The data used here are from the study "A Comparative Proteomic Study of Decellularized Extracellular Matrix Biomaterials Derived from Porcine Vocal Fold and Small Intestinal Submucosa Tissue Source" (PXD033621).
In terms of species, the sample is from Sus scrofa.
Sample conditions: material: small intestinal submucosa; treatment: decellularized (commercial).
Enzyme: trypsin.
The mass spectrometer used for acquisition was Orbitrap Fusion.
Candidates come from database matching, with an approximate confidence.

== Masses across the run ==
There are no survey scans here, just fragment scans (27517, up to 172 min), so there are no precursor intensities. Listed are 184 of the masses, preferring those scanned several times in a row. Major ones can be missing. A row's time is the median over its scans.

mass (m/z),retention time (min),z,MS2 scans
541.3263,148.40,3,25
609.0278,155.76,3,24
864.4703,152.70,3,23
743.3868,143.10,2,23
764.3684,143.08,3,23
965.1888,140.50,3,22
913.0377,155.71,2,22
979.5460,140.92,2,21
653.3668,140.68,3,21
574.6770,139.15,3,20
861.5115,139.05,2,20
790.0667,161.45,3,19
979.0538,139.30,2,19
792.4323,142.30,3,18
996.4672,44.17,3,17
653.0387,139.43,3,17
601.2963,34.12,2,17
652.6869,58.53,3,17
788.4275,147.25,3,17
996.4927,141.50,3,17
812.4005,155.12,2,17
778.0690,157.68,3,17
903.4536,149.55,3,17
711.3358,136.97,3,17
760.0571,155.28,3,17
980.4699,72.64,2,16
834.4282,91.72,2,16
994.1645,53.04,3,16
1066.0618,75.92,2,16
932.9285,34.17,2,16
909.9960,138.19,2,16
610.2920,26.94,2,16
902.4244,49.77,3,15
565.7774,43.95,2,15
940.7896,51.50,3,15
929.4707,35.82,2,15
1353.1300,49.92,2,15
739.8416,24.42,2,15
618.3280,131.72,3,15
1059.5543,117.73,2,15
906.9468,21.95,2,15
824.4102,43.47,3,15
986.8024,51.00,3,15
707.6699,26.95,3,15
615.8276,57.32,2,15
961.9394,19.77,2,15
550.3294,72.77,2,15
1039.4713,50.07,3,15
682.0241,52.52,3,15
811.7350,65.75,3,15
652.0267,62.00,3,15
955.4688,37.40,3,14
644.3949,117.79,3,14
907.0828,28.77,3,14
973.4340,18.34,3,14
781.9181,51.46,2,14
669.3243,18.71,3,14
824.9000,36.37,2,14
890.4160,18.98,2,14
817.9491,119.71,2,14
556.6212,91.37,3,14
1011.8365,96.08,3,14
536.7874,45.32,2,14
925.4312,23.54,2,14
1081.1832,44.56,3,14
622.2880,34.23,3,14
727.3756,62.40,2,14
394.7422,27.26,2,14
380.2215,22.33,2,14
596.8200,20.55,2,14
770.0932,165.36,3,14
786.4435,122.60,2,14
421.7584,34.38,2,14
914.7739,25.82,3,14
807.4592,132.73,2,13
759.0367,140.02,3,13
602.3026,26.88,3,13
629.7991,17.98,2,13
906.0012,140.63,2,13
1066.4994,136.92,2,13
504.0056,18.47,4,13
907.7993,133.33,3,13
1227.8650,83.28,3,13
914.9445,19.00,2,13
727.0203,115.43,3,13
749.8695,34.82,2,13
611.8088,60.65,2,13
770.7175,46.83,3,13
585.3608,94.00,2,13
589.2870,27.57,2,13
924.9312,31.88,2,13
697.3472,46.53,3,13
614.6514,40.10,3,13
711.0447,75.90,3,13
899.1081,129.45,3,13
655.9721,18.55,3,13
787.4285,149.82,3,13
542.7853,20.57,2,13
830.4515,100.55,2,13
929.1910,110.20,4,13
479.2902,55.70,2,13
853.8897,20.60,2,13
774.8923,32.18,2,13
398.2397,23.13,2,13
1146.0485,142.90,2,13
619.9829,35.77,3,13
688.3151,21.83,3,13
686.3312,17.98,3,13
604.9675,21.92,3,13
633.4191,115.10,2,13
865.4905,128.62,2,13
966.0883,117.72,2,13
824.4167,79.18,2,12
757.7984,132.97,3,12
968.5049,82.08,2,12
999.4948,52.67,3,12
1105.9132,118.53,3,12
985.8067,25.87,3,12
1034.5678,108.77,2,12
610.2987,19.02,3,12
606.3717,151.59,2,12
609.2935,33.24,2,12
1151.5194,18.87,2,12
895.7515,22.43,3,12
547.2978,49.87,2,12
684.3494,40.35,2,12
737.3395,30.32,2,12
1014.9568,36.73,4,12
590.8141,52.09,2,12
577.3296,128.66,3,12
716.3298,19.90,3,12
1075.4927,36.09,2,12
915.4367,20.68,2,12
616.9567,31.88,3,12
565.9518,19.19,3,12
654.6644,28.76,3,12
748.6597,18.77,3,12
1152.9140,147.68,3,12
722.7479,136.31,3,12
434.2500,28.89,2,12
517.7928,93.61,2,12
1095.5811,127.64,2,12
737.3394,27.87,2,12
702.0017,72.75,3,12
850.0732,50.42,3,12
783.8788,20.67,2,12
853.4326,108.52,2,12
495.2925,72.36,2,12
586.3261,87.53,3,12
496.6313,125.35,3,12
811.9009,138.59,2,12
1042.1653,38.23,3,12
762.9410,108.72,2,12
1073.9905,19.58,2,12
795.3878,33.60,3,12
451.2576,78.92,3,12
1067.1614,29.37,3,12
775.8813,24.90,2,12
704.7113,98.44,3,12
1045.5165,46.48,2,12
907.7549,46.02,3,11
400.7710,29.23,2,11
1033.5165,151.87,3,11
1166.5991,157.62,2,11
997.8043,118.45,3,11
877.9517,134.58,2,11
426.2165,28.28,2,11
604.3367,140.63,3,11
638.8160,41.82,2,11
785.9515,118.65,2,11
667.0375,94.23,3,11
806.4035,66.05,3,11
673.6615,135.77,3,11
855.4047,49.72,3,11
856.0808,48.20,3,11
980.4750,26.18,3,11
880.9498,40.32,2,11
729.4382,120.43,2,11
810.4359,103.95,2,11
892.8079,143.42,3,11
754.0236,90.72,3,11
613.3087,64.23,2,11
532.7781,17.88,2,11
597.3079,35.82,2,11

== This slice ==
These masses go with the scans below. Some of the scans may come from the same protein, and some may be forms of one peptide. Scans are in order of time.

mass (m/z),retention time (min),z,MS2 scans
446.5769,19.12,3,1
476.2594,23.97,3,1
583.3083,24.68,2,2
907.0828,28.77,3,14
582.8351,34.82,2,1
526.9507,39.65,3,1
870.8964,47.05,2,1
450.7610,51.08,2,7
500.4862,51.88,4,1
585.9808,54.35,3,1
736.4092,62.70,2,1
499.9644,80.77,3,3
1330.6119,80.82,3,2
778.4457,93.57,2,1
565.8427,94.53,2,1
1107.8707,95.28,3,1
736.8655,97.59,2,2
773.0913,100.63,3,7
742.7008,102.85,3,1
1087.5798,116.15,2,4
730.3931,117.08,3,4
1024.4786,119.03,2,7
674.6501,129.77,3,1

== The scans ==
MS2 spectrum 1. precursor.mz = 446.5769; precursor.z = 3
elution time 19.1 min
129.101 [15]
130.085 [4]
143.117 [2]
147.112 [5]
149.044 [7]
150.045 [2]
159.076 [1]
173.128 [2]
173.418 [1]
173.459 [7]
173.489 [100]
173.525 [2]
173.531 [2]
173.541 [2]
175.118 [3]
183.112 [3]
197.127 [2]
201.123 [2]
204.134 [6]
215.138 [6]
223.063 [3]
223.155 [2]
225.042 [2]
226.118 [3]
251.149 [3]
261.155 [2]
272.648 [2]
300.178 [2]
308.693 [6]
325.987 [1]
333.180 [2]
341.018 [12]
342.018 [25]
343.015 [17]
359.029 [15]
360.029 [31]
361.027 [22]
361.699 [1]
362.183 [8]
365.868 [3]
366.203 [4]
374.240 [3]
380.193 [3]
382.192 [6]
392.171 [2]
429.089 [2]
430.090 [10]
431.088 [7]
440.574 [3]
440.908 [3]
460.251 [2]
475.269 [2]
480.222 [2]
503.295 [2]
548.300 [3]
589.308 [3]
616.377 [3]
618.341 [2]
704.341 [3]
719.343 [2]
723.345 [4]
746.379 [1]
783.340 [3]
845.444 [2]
Matches:
1. ELHLNN(+0.98)NKLNK | 98%
Matched peaks:
129.10  y1-H2O
362.18  b3-H2O
215.14  a2
308.69  y5++
147.11  y1
366.20  y6++
130.09  y1-NH3
374.24  y3
589.31  b5-H2O
548.30  y9++
704.34  b6-H2O
365.87  y9+++
440.91  prec-NH3+++
380.19  b3
440.57  prec-H2O+++
616.38  y5
261.16  y2
475.27  b4-H2O
300.18  y5-NH3++
845.44  y7

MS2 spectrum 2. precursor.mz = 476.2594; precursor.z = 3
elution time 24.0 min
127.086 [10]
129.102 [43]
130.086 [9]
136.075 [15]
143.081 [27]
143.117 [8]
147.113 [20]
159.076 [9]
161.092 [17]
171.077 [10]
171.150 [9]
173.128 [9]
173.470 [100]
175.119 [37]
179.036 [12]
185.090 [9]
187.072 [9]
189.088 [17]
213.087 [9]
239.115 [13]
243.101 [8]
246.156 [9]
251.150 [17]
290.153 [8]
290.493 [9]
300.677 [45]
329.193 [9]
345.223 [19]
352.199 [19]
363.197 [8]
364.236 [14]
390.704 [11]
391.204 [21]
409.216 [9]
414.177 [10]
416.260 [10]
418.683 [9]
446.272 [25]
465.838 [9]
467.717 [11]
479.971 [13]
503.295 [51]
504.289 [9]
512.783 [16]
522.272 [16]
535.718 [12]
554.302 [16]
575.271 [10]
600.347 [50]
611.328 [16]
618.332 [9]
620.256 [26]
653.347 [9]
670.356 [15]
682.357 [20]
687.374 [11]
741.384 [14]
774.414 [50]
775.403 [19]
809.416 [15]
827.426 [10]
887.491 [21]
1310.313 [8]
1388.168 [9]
Matches:
1. STITHISSPGTVAR | 99%
Matched peaks:
503.30  y5
600.35  y6
774.41  y8
300.68  y6++
175.12  y1
446.27  y4
887.49  y9
345.22  y3
352.20  int. ITH
161.09  a2
189.09  b2
251.15  int. HI
554.30  y11-H2O++
512.78  y10++
611.33  y12-NH3++
522.27  b5-H2O
670.36  y7-NH3
809.42  b8-H2O
239.12  int. TH
687.37  y7
171.08  b2-H2O
827.43  b8
185.09  int. SP
159.08  int. GT
246.16  y2

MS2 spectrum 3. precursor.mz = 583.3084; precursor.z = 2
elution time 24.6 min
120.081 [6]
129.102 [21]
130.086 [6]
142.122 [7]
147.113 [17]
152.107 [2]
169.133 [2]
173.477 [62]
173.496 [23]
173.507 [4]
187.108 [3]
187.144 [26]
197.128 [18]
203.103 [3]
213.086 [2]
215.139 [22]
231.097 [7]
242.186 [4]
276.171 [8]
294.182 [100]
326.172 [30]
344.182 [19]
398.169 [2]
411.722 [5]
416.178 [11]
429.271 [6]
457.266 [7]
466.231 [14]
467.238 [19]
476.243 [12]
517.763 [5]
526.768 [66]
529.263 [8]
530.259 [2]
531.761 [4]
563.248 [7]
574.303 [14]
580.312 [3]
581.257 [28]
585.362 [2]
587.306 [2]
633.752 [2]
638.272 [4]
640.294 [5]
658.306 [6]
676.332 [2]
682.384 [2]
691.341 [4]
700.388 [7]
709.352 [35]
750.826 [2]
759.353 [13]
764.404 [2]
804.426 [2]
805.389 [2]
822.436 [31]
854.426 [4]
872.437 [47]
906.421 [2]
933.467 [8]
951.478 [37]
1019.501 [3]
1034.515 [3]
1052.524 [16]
Matches:
1. ITEIKDGDFK | 99%
Matched peaks:
294.18  y2
526.77  y9++
872.44  b8
951.48  y8
709.35  y6
822.44  y7
326.17  b3-H2O
581.26  y5
187.14  a2
215.14  b2
129.10  y1-H2O
467.24  y8-H2O++
344.18  b3
197.13  b2-H2O
147.11  y1
1052.52  y9
574.30  prec-H2O++
466.23  y4
476.24  y8++
416.18  int. KDGD
276.17  y2-H2O
933.47  y8-H2O
457.27  b4
700.39  b6
231.10  int. TE
563.25  y5-H2O
120.08  Imm-F
130.09  y1-NH3
429.27  a4
411.72  y7++
517.76  y9-H2O++
242.19  int. IK
854.43  b8-H2O
691.34  y6-H2O
203.10  int. TE-CO
1019.50  b9
1034.52  y9-H2O
213.09  int. TE-H2O
804.43  y7-H2O
585.36  b5
682.38  b6-H2O

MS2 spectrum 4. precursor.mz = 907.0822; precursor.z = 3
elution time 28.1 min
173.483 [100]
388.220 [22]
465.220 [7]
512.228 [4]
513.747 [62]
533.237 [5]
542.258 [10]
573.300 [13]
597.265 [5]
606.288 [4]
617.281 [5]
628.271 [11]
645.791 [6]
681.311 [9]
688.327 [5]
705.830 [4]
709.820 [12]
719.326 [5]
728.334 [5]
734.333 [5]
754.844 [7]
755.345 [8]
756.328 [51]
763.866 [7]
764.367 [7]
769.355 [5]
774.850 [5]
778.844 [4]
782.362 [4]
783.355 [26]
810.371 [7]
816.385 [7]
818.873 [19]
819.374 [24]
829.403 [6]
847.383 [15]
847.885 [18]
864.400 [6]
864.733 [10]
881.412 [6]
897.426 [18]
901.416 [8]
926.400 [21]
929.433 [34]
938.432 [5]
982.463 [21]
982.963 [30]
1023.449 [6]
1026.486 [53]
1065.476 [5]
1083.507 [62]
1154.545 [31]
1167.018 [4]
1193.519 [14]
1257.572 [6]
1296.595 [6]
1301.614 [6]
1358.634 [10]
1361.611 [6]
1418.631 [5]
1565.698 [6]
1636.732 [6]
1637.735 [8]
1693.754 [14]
Matches: unknown

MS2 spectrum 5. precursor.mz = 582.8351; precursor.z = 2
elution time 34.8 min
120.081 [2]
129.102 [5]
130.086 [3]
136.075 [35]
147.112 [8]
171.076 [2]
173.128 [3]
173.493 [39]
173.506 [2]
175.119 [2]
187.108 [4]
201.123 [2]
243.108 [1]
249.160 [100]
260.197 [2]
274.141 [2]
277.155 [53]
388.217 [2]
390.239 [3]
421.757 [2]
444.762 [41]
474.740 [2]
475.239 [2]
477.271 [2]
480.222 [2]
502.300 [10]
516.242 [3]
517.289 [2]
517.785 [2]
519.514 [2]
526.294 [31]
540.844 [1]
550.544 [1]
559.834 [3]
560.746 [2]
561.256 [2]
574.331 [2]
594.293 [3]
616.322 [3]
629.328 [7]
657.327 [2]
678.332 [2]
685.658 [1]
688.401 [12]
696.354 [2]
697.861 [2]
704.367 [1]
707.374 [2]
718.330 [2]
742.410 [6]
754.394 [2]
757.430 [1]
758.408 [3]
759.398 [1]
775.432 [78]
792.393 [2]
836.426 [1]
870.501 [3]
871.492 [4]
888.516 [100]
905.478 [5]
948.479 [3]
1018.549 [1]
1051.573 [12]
Matches:
1. LYLSK(+58.01)NQLK | 75%
Matched peaks:
249.16  a2
888.52  y7
775.43  y6
277.16  b2
444.76  y7++
136.08  Imm-Y
526.29  y8++
688.40  y5
1051.57  y8
502.30  y4
147.11  y1
129.10  y1-H2O
905.48  b7
871.49  y7-NH3
870.50  y7-H2O
173.13  int. LS-CO
758.41  y6-NH3
130.09  y1-NH3
390.24  b3
516.24  int. SK(+58.01)NQ
274.14  int. SK(+58.01)
201.12  int. LS
260.20  y2
517.29  y8-H2O++
517.79  y8-NH3++
388.22  y6++
477.27  b4
1018.55  b8
759.40  b6-H2O
243.11  int. NQ

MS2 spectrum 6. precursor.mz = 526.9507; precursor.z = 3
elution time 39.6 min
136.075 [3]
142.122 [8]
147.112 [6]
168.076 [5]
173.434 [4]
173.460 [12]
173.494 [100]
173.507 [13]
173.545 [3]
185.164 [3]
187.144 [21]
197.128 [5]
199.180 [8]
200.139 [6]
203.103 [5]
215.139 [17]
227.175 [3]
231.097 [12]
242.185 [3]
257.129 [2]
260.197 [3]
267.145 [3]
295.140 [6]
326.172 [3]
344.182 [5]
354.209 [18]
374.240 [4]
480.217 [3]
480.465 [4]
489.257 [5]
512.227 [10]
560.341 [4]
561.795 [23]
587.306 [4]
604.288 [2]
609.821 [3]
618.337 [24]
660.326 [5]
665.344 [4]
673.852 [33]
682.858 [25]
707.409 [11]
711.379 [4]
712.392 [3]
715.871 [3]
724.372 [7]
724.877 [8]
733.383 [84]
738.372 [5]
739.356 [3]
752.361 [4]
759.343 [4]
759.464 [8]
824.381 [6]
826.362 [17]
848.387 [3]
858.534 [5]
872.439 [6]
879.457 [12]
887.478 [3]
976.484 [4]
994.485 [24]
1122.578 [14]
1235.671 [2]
Relative to scan 3, the neutral mass is about 413.23 Da heavier. The peaks in common include scan 3's b2, b3, b8 and y1. Shifted by that mass: scan 3's y2 to 707.41 (y5 here), y4 to 879.46 (y7 here), y5 to 994.49 (y8 here), y6 to 1122.58 (y9 here), y7 to 1235.67 (y10 here).
Matches:
1. ITEIKDGDFK(+58.01)NLK | 75%
Matched peaks:
733.38  y12++
673.85  y11-H2O++
682.86  y11++
994.49  y8
618.34  y10++
561.80  y9++
187.14  a2
354.21  y5++
215.14  b2
1122.58  y9
879.46  y7
231.10  int. TE
707.41  y5
724.88  y12-H2O++ M+1
724.37  y12-H2O++
872.44  b8
147.11  y1
197.13  b2-H2O
660.33  b11++
203.10  int. TE-CO
489.26  y12+++
344.18  b3
560.34  y4
374.24  y3
976.48  y8-H2O
242.19  y2-H2O
609.82  y10-NH3++
326.17  b3-H2O
260.20  y2
1235.67  y10

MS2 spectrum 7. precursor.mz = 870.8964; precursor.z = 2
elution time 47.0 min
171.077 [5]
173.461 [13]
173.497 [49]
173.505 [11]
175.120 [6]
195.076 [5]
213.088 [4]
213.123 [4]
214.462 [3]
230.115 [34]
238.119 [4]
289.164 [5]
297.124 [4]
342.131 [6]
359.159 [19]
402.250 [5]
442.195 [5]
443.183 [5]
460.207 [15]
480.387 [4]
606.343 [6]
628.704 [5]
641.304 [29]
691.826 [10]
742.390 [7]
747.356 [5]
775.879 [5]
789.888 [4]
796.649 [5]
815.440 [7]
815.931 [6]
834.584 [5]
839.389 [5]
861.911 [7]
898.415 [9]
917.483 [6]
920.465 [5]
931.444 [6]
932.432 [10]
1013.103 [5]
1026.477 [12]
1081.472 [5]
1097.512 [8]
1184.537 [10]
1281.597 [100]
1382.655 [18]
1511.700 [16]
Matches:
1. TQETPSAQM(+31.99)EGFLNR | 90%
Matched peaks:
1281.60  y11
230.12  b2
641.30  y11++
359.16  b3
1382.66  y12
1511.70  y13
460.21  b4
1026.48  y8
691.83  y12++
1184.54  y10
898.42  y7
1097.51  y9
175.12  y1
606.34  y5
342.13  b3-NH3
402.25  y3
289.16  y2
443.18  b4-NH3
442.20  b4-H2O
213.09  b2-NH3

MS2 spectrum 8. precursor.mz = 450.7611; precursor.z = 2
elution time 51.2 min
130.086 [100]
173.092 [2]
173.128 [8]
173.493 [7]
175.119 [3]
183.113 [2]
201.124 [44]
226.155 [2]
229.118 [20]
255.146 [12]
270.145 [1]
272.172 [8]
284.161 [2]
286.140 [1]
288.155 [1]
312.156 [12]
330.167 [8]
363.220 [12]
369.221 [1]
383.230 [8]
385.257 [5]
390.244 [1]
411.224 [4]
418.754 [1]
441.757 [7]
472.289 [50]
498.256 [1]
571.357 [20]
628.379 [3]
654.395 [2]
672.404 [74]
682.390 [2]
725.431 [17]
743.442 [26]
Matches:
1. LSDISPIR | 50%
Matched peaks:
472.29  y4
201.12  b2
173.13  a2
441.76  prec-H2O++
385.26  y3
411.22  b4-H2O
175.12  y1
682.39  y6-H2O
183.11  b2-H2O
288.16  a3
498.26  b5-H2O

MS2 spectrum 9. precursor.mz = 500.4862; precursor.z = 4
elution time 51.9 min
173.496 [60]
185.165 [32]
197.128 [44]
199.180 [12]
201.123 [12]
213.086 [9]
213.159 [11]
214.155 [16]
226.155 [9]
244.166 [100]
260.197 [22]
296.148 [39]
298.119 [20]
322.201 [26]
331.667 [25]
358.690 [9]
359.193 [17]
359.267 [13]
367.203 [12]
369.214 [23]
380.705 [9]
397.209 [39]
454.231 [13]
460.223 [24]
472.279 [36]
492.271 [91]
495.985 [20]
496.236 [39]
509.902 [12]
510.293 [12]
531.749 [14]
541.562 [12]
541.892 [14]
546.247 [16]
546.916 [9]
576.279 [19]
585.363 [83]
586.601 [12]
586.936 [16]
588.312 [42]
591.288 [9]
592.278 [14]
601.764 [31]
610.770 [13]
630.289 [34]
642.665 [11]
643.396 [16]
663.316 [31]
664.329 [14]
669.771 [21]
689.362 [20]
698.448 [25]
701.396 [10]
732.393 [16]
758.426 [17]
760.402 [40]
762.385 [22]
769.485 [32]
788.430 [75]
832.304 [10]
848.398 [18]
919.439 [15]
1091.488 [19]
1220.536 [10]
Matches:
1. QLTEHAVEGDC(+58.01)DFHVLK | 99%
Matched peaks:
496.24  prec-NH3++++
296.15  b5-H2O++
601.76  y10-H2O++
663.32  b6-NH3
322.20  y5++
331.67  b6-H2O++
460.22  y7++
260.20  y2
762.39  b7-NH3
669.77  b12-H2O++
495.99  prec-H2O++++
1091.49  y9
758.43  y6
586.94  y15+++ M+1
214.16  a2
546.25  y9++
643.40  y5
919.44  y7
531.75  b10-H2O++
592.28  b5-NH3
454.23  b4-H2O
610.77  y10++
359.27  y3
509.90  y13+++
586.60  y15+++
1220.54  y10
591.29  b5-H2O

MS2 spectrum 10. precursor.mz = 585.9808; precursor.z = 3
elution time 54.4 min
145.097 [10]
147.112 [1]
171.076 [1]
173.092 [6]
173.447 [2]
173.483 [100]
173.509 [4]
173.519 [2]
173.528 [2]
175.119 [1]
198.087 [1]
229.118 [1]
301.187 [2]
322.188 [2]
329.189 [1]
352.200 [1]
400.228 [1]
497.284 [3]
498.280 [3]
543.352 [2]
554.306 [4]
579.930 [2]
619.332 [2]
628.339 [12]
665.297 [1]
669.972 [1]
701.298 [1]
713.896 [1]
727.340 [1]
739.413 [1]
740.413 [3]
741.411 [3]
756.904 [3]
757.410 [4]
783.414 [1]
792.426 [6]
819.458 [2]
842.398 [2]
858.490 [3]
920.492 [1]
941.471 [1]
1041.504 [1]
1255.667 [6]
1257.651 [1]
Matches:
1. TAASGIPYHSEVPVSLK | 90%
Matched peaks:
628.34  y11++
145.10  a2
792.43  y15++
173.09  b2
1255.67  y11
757.41  y14++ M+1
498.28  y9++
756.90  y14++
858.49  y8
543.35  y5
619.33  y11-H2O++
147.11  y1
783.41  y15-H2O++

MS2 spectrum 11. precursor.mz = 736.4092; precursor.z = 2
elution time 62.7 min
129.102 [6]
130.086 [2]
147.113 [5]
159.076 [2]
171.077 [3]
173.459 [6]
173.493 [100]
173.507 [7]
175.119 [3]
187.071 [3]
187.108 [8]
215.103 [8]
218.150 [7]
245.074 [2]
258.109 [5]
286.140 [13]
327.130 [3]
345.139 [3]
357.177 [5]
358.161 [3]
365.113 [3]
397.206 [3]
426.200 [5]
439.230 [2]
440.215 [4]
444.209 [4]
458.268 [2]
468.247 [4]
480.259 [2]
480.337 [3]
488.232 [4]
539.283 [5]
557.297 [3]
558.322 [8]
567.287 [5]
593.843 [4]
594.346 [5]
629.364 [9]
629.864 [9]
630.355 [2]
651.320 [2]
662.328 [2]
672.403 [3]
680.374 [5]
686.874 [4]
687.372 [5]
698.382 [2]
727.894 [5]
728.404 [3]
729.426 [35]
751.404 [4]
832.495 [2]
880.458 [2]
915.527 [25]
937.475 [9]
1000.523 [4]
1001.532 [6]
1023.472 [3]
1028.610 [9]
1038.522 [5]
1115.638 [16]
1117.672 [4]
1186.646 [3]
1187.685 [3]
Matches:
1. VDAASLK(+58.01)GLNNLAK | 75%
Matched peaks:
729.43  y7
915.53  y8
1115.64  y10
286.14  b3
1028.61  y9
629.86  y12++ M+1
629.36  y12++
187.11  a2
558.32  y10++
215.10  b2
218.15  y2
129.10  y1-H2O
727.89  prec-NH3++
594.35  y11++ M+1
687.37  y13++ M+1
539.28  b6-H2O
258.11  int. DAA
147.11  y1
357.18  b4
426.20  b5-H2O
686.87  y13++
444.21  b5
593.84  y11++
557.30  b6
672.40  y6
187.07  int. DA
345.14  int. DAAS
130.09  y1-NH3
458.27  y8++
159.08  int. AS

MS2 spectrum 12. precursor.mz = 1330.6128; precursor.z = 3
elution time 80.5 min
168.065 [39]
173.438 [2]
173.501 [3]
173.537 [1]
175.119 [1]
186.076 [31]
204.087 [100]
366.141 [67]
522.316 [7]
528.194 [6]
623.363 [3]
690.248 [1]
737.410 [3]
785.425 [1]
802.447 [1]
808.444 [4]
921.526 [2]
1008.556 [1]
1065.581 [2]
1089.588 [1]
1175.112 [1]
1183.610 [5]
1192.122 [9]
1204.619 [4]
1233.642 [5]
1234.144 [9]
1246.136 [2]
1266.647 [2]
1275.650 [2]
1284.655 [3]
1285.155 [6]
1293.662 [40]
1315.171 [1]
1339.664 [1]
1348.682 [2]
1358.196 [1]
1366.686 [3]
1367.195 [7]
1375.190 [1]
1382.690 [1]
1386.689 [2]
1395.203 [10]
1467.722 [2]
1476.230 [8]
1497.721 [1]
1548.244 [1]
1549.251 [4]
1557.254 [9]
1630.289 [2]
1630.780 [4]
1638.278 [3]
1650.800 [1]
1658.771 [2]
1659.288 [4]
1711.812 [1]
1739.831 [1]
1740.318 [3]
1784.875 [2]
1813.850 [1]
Matches:
1. LGLGFNSISTVDN(+1606.59)GSLANTPHLR | 90%
Matched peaks:
204.09  ox HexNAc
366.14  ox HexHexNAc
1293.66  Y1++
168.07  ox HexNAc-2H2O
186.08  ox HexNAc-H2O
1395.20  Y2++
1192.12  Y0++
1557.25  Y4++
1476.23  Y3++
1367.20  Y1+Fuc++ M+1
522.32  y4
528.19  ox Hex2HexNAc
808.44  y7
1204.62  b12
737.41  y6
1366.69  Y1+Fuc++
1638.28  Y5++
623.36  y5
1065.58  y10
921.53  y8
175.12  y1
1008.56  y9
785.43  b8-NH3
802.45  b8
1089.59  b11

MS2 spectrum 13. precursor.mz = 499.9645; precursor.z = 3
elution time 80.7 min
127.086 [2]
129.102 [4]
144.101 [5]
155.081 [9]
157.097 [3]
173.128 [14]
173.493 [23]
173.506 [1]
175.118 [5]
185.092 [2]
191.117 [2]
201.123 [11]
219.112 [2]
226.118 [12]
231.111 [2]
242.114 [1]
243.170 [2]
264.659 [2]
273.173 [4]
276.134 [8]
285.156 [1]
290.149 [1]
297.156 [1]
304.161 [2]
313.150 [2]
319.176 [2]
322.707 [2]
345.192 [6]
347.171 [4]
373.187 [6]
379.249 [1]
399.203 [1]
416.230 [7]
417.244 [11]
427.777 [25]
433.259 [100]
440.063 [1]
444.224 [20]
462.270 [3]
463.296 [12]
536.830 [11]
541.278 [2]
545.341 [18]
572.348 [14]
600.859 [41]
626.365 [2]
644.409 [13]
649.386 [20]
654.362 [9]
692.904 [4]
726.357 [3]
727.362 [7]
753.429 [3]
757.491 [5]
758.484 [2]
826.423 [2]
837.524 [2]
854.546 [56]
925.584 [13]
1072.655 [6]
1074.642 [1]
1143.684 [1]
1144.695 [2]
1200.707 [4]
Matches:
1. ISPGAFAPLVKLER | 99%
Matched peaks:
433.26  y12+++
854.55  y7
600.86  y11++
427.78  y7++
444.22  int. PGAFA
649.39  y12++
545.34  y4
572.35  y10++
173.13  a2
925.58  y8
644.41  y5
463.30  y8++
226.12  int. PGA
536.83  y9++
201.12  b2
417.24  y3
155.08  int. PG
276.13  int. GAF
373.19  int. PGAF
1072.66  y9
175.12  y1
757.49  y6
692.90  y13++
347.17  int. GAFA
1200.71  y11
273.17  y4++
462.27  y13+++
157.10  int. SP-CO
219.11  int. AF
304.16  y2
541.28  int. PGAFAP
127.09  int. PG-CO
191.12  int. AF-CO
322.71  y5++
313.15  int. SPGA
264.66  y4-NH3++
837.52  y7-NH3
185.09  int. SP
1144.70  y10 M+1
242.11  int. SPG
1143.68  y10
290.15  int. AFA
379.25  y6++

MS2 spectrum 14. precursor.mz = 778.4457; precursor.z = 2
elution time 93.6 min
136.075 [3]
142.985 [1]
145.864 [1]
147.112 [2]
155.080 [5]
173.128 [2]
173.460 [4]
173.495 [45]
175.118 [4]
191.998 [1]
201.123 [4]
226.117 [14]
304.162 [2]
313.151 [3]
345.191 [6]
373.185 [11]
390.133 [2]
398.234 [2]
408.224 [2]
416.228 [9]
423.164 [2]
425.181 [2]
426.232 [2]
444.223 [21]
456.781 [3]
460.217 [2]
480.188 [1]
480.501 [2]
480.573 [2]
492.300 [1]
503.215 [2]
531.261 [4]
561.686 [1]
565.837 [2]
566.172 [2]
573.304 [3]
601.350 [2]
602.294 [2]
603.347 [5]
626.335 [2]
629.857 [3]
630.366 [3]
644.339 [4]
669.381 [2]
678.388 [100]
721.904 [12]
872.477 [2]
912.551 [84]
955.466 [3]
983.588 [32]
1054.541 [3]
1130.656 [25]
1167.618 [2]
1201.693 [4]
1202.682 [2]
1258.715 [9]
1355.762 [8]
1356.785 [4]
Against scan 13, this peptide measures about 58.01 Da heavier. Recurring here: scan 13's b2, y1 and y2. Shifted by that mass, divided by the ion's charge: that scan's y4 to 603.35, y7 to 912.55, y7++ to 456.78, y8 to 983.59, y8++ to 492.30.
Matches:
1. ISPGAFAPLVK(+58.01)LER | 75%
Matched peaks:
678.39  y12++
912.55  y7
983.59  y8
1130.66  y9
444.22  int. PGAFA
226.12  int. PGA
721.90  y13++
373.19  int. PGAF
1258.72  y11
1355.76  y12
603.35  y4
155.08  int. PG
1201.69  y10
201.12  b2
644.34  b7
175.12  y1
629.86  y11++
313.15  int. SPGA
573.30  b6
456.78  y7++
426.23  b5
173.13  a2
601.35  y10++
669.38  y12-H2O++
626.34  b7-H2O
565.84  y9++
408.22  b5-H2O
304.16  y2
492.30  y8++

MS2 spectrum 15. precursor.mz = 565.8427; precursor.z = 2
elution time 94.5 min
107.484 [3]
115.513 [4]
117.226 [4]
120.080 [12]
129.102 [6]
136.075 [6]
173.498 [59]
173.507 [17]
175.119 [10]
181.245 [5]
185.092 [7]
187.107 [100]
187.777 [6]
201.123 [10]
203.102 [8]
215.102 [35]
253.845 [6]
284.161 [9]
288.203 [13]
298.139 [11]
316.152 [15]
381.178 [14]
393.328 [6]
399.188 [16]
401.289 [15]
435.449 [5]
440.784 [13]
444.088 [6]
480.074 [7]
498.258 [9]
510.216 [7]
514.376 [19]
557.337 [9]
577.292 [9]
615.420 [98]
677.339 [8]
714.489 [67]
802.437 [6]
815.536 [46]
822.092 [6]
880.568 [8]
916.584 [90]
Matches:
1. DVTTVTLLLR | 99%
Matched peaks:
187.11  a2
615.42  y5
916.58  y8
714.49  y6
815.54  y7
215.10  b2
514.38  y4
399.19  b4-H2O
316.15  b3
401.29  y3
288.20  y2
298.14  b3-H2O
175.12  y1
201.12  int. VT
498.26  b5-H2O
203.10  int. TT
185.09  int. TT-H2O

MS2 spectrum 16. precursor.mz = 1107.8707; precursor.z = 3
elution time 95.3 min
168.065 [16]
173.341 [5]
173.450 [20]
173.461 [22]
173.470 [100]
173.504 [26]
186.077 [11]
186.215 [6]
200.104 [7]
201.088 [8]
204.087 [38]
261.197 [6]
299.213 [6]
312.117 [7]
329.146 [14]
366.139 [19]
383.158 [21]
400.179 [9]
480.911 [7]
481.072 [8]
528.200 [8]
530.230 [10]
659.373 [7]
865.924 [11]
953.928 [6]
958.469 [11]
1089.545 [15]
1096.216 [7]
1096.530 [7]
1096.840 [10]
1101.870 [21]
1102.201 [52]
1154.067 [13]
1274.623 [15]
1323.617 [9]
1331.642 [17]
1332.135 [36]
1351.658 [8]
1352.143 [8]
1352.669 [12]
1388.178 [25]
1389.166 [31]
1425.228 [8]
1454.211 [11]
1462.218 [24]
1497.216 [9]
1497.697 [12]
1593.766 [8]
Matches:
1. QAEAFLNNQEYVLAHTEM(+15.99)P(+15.99)TTLEGAEAAIK | 35%
Matched peaks:
1102.20  prec-NH3+++
1332.14  b23++
1388.18  y25++
1101.87  prec-H2O+++
383.16  b4-NH3
1331.64  y24++
1274.62  y23++
329.15  b3
865.92  y16++
530.23  b5-NH3
1323.62  b23-NH3++
400.18  b4
1497.22  y27++
1593.77  y15
1352.14  b24-NH3++
312.12  b3-NH3
200.10  b2
659.37  y7

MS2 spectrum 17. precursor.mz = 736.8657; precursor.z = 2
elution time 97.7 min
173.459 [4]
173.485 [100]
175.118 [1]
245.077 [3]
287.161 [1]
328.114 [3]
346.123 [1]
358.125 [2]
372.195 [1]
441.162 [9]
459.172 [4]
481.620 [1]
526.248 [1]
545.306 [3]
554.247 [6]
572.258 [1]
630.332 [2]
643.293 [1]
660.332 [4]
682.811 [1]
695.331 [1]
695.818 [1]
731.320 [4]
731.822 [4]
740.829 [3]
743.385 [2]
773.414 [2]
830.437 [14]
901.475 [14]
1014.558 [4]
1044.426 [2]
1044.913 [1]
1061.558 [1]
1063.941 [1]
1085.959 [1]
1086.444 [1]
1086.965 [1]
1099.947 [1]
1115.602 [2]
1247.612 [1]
Matches:
1. (+42.01)-ADETLAGLDEGALR | 99%
Matched peaks:
830.44  y8
901.48  y9
441.16  b4-H2O
554.25  b5-H2O
1014.56  y10
459.17  b4
660.33  y6
328.11  int. DET-H2O
545.31  y5
358.13  b3
1115.60  y11
773.41  y7
572.26  b5
175.12  y1
346.12  int. DET
643.29  b6

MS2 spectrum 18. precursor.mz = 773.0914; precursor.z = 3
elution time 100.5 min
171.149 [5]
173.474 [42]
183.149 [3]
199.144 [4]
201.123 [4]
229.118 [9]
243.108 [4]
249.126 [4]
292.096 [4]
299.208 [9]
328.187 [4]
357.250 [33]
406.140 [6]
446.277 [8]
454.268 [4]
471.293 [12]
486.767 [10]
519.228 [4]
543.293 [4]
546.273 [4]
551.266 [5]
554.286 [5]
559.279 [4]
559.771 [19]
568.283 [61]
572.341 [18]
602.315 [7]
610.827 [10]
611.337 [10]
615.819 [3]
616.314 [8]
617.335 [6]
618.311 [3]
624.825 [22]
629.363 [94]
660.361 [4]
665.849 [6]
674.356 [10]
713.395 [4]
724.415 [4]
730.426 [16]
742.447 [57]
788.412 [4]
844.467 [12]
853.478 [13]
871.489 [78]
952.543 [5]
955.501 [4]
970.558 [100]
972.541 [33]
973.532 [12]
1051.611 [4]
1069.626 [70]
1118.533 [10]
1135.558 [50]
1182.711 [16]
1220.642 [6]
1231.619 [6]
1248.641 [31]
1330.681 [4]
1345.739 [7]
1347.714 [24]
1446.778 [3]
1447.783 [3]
Matches:
1. KAVFNGLNQM(+31.99)IVVELGTNPLK | 90%
Matched peaks:
970.56  y9
629.36  y6
871.49  y8
1069.63  y10
568.28  b10++
742.45  y7
1135.56  b10
357.25  y3
1248.64  b11
1347.71  b12
624.83  b11++
559.77  b10-NH3++
572.34  y5
1182.71  y11
730.43  b7
853.48  y8-H2O
844.47  b8
471.29  y4
1118.53  b10-NH3
486.77  b9++
674.36  b12++
229.12  int. VE
299.21  b3
446.28  b4
616.31  b11-NH3++
1345.74  y12
617.34  b6
406.14  int. NQM(+31.99)
665.85  b12-NH3++
1231.62  b11-NH3
1220.64  a11
171.15  int. VV-CO
952.54  y9-H2O
788.41  b14++
713.40  b7-NH3
955.50  b9-NH3
1330.68  b12-NH3
454.27  y4-NH3
243.11  int. NQ
519.23  int. LNQM(+31.99)
328.19  int. VVE
1051.61  y10-H2O
201.12  int. VE-CO
559.28  b10-H2O++
543.29  b5-NH3
199.14  int. VV
292.10  int. QM(+31.99)
1447.78  b13 M+1
1446.78  b13
615.82  b11-H2O++

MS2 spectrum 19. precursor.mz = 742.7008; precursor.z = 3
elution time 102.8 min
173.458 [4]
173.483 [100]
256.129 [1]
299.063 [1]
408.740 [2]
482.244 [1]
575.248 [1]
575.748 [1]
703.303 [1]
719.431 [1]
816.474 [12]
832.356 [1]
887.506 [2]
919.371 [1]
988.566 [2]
Matches:
1. NP(+15.99)SAM(+15.99)AVESFTATAPFVQIGR | 35%
Matched peaks:
816.47  y7
988.57  y9
408.74  y7++
887.51  y8
832.36  b8
719.43  y6
703.30  b7
919.37  b9

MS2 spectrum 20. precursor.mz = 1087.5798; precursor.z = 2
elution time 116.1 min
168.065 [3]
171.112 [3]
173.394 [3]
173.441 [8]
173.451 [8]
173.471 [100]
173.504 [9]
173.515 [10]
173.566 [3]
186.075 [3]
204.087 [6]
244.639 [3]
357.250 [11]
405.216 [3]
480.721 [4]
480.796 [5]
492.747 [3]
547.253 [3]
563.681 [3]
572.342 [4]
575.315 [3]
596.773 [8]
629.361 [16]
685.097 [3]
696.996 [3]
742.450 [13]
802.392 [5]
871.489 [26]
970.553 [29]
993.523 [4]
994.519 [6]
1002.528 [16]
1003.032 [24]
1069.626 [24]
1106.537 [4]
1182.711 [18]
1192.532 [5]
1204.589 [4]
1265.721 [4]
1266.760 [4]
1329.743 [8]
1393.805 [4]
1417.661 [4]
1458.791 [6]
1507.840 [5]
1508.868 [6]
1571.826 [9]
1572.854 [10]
Matches:
1. AVFN(+0.98)GLNQM(+15.99)IVVELGTNPLK | 45%
2. AVFNGLNQ(+0.98)M(+15.99)IVVELGTNPLK | 40%
3. AVFNGLN(+0.98)QM(+15.99)IVVELGTNPLK | 10%
These differ only in where the modification sits.
Matched peaks under the best match:
970.55  y9
871.49  y8
1069.63  y10
1003.03  y18++ M+1
1182.71  y11
1002.53  y18++
629.36  y6
742.45  y7
357.25  y3
1329.74  y12
1507.84  y14-CH4SO
572.34  y5
1393.81  y13-CH4SO
993.52  y18-H2O++
171.11  b2

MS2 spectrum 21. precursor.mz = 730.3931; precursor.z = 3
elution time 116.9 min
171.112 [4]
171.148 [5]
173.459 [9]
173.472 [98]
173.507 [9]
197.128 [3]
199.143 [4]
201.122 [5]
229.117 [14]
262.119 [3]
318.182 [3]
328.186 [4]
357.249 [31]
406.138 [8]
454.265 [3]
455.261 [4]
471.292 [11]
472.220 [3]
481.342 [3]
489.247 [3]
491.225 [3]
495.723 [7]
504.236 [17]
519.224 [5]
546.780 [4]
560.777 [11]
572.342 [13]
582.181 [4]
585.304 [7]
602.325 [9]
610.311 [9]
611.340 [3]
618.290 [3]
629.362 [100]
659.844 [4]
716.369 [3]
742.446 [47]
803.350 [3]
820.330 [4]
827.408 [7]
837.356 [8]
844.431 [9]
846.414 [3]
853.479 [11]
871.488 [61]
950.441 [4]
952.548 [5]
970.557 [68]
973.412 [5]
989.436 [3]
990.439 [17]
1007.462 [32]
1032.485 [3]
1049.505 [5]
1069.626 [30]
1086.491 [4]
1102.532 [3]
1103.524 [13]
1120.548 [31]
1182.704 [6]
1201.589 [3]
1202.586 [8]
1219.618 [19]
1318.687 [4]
Compared with scan 18, the neutral mass is about 128.09 Da lighter. Recurring here: scan 18's y4, y5, y6, y7, y8, y9, y10 and y11. Shifted by that mass: that scan's b3 to 171.11 (b2 here), b4 to 318.18 (b3 here), b6 to 489.25 (b5 here), b7 to 602.33 (b6 here), b8 to 716.37 (b7 here).
Matches:
1. AVFNGLNQM(+31.99)IVVELGTNPLK | 90%
Matched peaks:
629.36  y6
970.56  y9
871.49  y8
742.45  y7
1007.46  b9
1120.55  b10
357.25  y3
1069.63  y10
1219.62  b11
990.44  b9-NH3
229.12  int. VE
1103.52  b10-NH3
572.34  y5
853.48  y8-H2O
471.29  y4
844.43  b8
602.33  b6
406.14  int. NQM(+31.99)
1202.59  b11-NH3
585.30  b6-NH3
827.41  b8-NH3
1182.70  y11
171.15  int. VV-CO
201.12  int. VE-CO
519.22  int. LNQM(+31.99)
952.55  y9-H2O
328.19  int. VVE
171.11  b2
199.14  int. VV
1318.69  b12
1102.53  b10-H2O
716.37  b7
489.25  b5
1201.59  b11-H2O
262.12  int. FN
318.18  b3
472.22  b5-NH3
454.27  y4-NH3

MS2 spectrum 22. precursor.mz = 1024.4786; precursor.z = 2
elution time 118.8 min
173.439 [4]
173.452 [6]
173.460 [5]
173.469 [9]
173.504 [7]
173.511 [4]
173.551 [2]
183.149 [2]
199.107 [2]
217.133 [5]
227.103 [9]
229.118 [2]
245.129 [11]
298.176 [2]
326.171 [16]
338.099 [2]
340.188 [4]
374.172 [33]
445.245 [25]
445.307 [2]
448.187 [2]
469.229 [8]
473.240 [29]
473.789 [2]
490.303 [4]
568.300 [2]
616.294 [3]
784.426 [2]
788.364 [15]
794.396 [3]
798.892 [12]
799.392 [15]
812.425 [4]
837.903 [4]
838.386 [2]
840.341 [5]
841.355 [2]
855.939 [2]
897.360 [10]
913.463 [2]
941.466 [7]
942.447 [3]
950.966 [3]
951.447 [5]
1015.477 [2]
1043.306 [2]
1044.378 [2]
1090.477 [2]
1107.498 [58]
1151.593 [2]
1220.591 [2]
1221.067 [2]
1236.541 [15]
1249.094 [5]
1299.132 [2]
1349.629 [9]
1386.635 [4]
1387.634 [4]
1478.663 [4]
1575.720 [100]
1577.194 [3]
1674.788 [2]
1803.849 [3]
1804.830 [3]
Matches:
1. FPEVPELEPLGPM(+31.99)C(+58.01)PFR | 85%
Matched peaks:
1575.72  y13
1107.50  y9
374.17  b3
473.24  b4
445.25  a4
326.17  int. PEV
1236.54  y10
788.36  y13++
245.13  b2
897.36  y7
1349.63  y11
227.10  int. PE
469.23  int. PELE
941.47  b8
217.13  a2
840.34  y6
1478.66  y12
812.43  b7
837.90  y14++
340.19  int. PEL
913.46  a8
1674.79  y14
784.43  a7
199.11  int. PE-CO
1015.48  prec-H2O++
1151.59  b10
229.12  int. EV
1090.48  y9-NH3

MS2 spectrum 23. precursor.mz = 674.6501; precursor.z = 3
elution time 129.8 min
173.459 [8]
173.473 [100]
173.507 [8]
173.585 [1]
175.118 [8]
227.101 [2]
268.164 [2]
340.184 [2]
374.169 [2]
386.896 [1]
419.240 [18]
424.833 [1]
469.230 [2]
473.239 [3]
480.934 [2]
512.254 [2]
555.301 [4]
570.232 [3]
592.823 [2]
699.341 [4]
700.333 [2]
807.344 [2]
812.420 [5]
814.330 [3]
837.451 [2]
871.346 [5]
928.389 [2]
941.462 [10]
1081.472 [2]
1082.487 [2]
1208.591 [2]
Relative to scan 22, the neutral mass is about 26.01 Da lighter. The peaks in common include that scan's b3, b4, b7 and b8. Moved by the same mass: that scan's y6 to 814.33, y7 to 871.35, y9 to 1081.47.
Matches:
1. FPEVPELEPLGPM(+15.99)C(+47.98)PFR | 55%
2. FPEVPELEPLGP(+15.99)MC(+47.98)PFR | 30%
These differ only in where the modification sits.
Matched peaks under the best match:
419.24  y3
941.46  b8
175.12  y1
871.35  y7
812.42  b7
699.34  b6
814.33  y6
473.24  b4
570.23  y4
807.34  y7-CH4SO
469.23  int. PELE
374.17  b3
268.16  int. PLG
340.18  int. PEL
512.25  int. PLGPM(+15.99)
1081.47  y9

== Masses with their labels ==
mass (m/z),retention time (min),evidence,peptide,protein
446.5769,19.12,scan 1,ELHLNN(+0.98)NKLNK,DCN
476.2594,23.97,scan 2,STITHISSPGTVAR,Smoothelin (A0A8D0QDF3)
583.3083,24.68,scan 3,ITEIKDGDFK,DCN
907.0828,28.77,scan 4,unknown,-
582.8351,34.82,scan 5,LYLSK(+58.01)NQLK (uncertain),"DCN, if the peptide is right"
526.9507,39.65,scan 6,ITEIKDGDFK(+58.01)NLK (uncertain),"DCN, if the peptide is right"
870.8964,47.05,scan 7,TQETPSAQM(+31.99)EGFLNR,Spectrin beta chain (A0A480YNX2)
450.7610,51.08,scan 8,LSDISPIR (uncertain),-
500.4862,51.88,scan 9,QLTEHAVEGDC(+58.01)DFHVLK,AHSG
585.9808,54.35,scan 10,TAASGIPYHSEVPVSLK,Spectrin beta chain (A0A480YNX2)
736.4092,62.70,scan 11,VDAASLK(+58.01)GLNNLAK (uncertain),"DCN, if the peptide is right"
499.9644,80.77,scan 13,ISPGAFAPLVKLER,DCN
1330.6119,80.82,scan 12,LGLGFNSISTVDN(+1606.59)GSLANTPHLR,DCN
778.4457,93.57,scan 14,ISPGAFAPLVK(+58.01)LER (uncertain),"DCN, if the peptide is right"
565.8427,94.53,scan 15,DVTTVTLLLR,Smoothelin (A0A8D0QDF3)
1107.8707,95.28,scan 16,QAEAFLNNQEYVLAHTEM(+15.99)P(+15.99)TTLEGAEAAIK (only a guess),"Spectrin beta chain (A0A480YNX2), if the peptide is right"
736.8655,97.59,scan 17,(+42.01)-ADETLAGLDEGALR,Smoothelin (A0A8D0QDF3)
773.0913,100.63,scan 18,KAVFNGLNQM(+31.99)IVVELGTNPLK,DCN
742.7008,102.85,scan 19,NP(+15.99)SAM(+15.99)AVESFTATAPFVQIGR (only a guess),"TMEM43, if the peptide is right"
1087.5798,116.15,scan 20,AVFN(+0.98)GLNQM(+15.99)IVVELGTNPLK (site uncertain),DCN
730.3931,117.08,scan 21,AVFNGLNQM(+31.99)IVVELGTNPLK,DCN
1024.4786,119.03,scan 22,FPEVPELEPLGPM(+31.99)C(+58.01)PFR,DCN
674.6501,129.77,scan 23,FPEVPELEPLGPM(+15.99)C(+47.98)PFR (site uncertain),DCN

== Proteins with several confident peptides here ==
- Scans 1, 3, 12, 13, 18, 20, 21, 22 and 23: 7 peptides of Decorin (DCN, Q9XSD9). These scans cover residues 42-58, 94-103, 121-134, 168-188 and 251-284 of its 360 residues. Scans 5, 6, 11 and 14 may belong here too.
- Scans 2, 15 and 17: 3 peptides of Smoothelin (A0A8D0QDF3). These scans cover residues 2-15, 183-192 and 505-518 of its 943 residues.
- Scans 7 and 10: 2 peptides of Spectrin beta chain (A0A480YNX2). These scans cover residues 2201-2215 and 2251-2267 of its 2373 residues. Scan 16 may belong here too.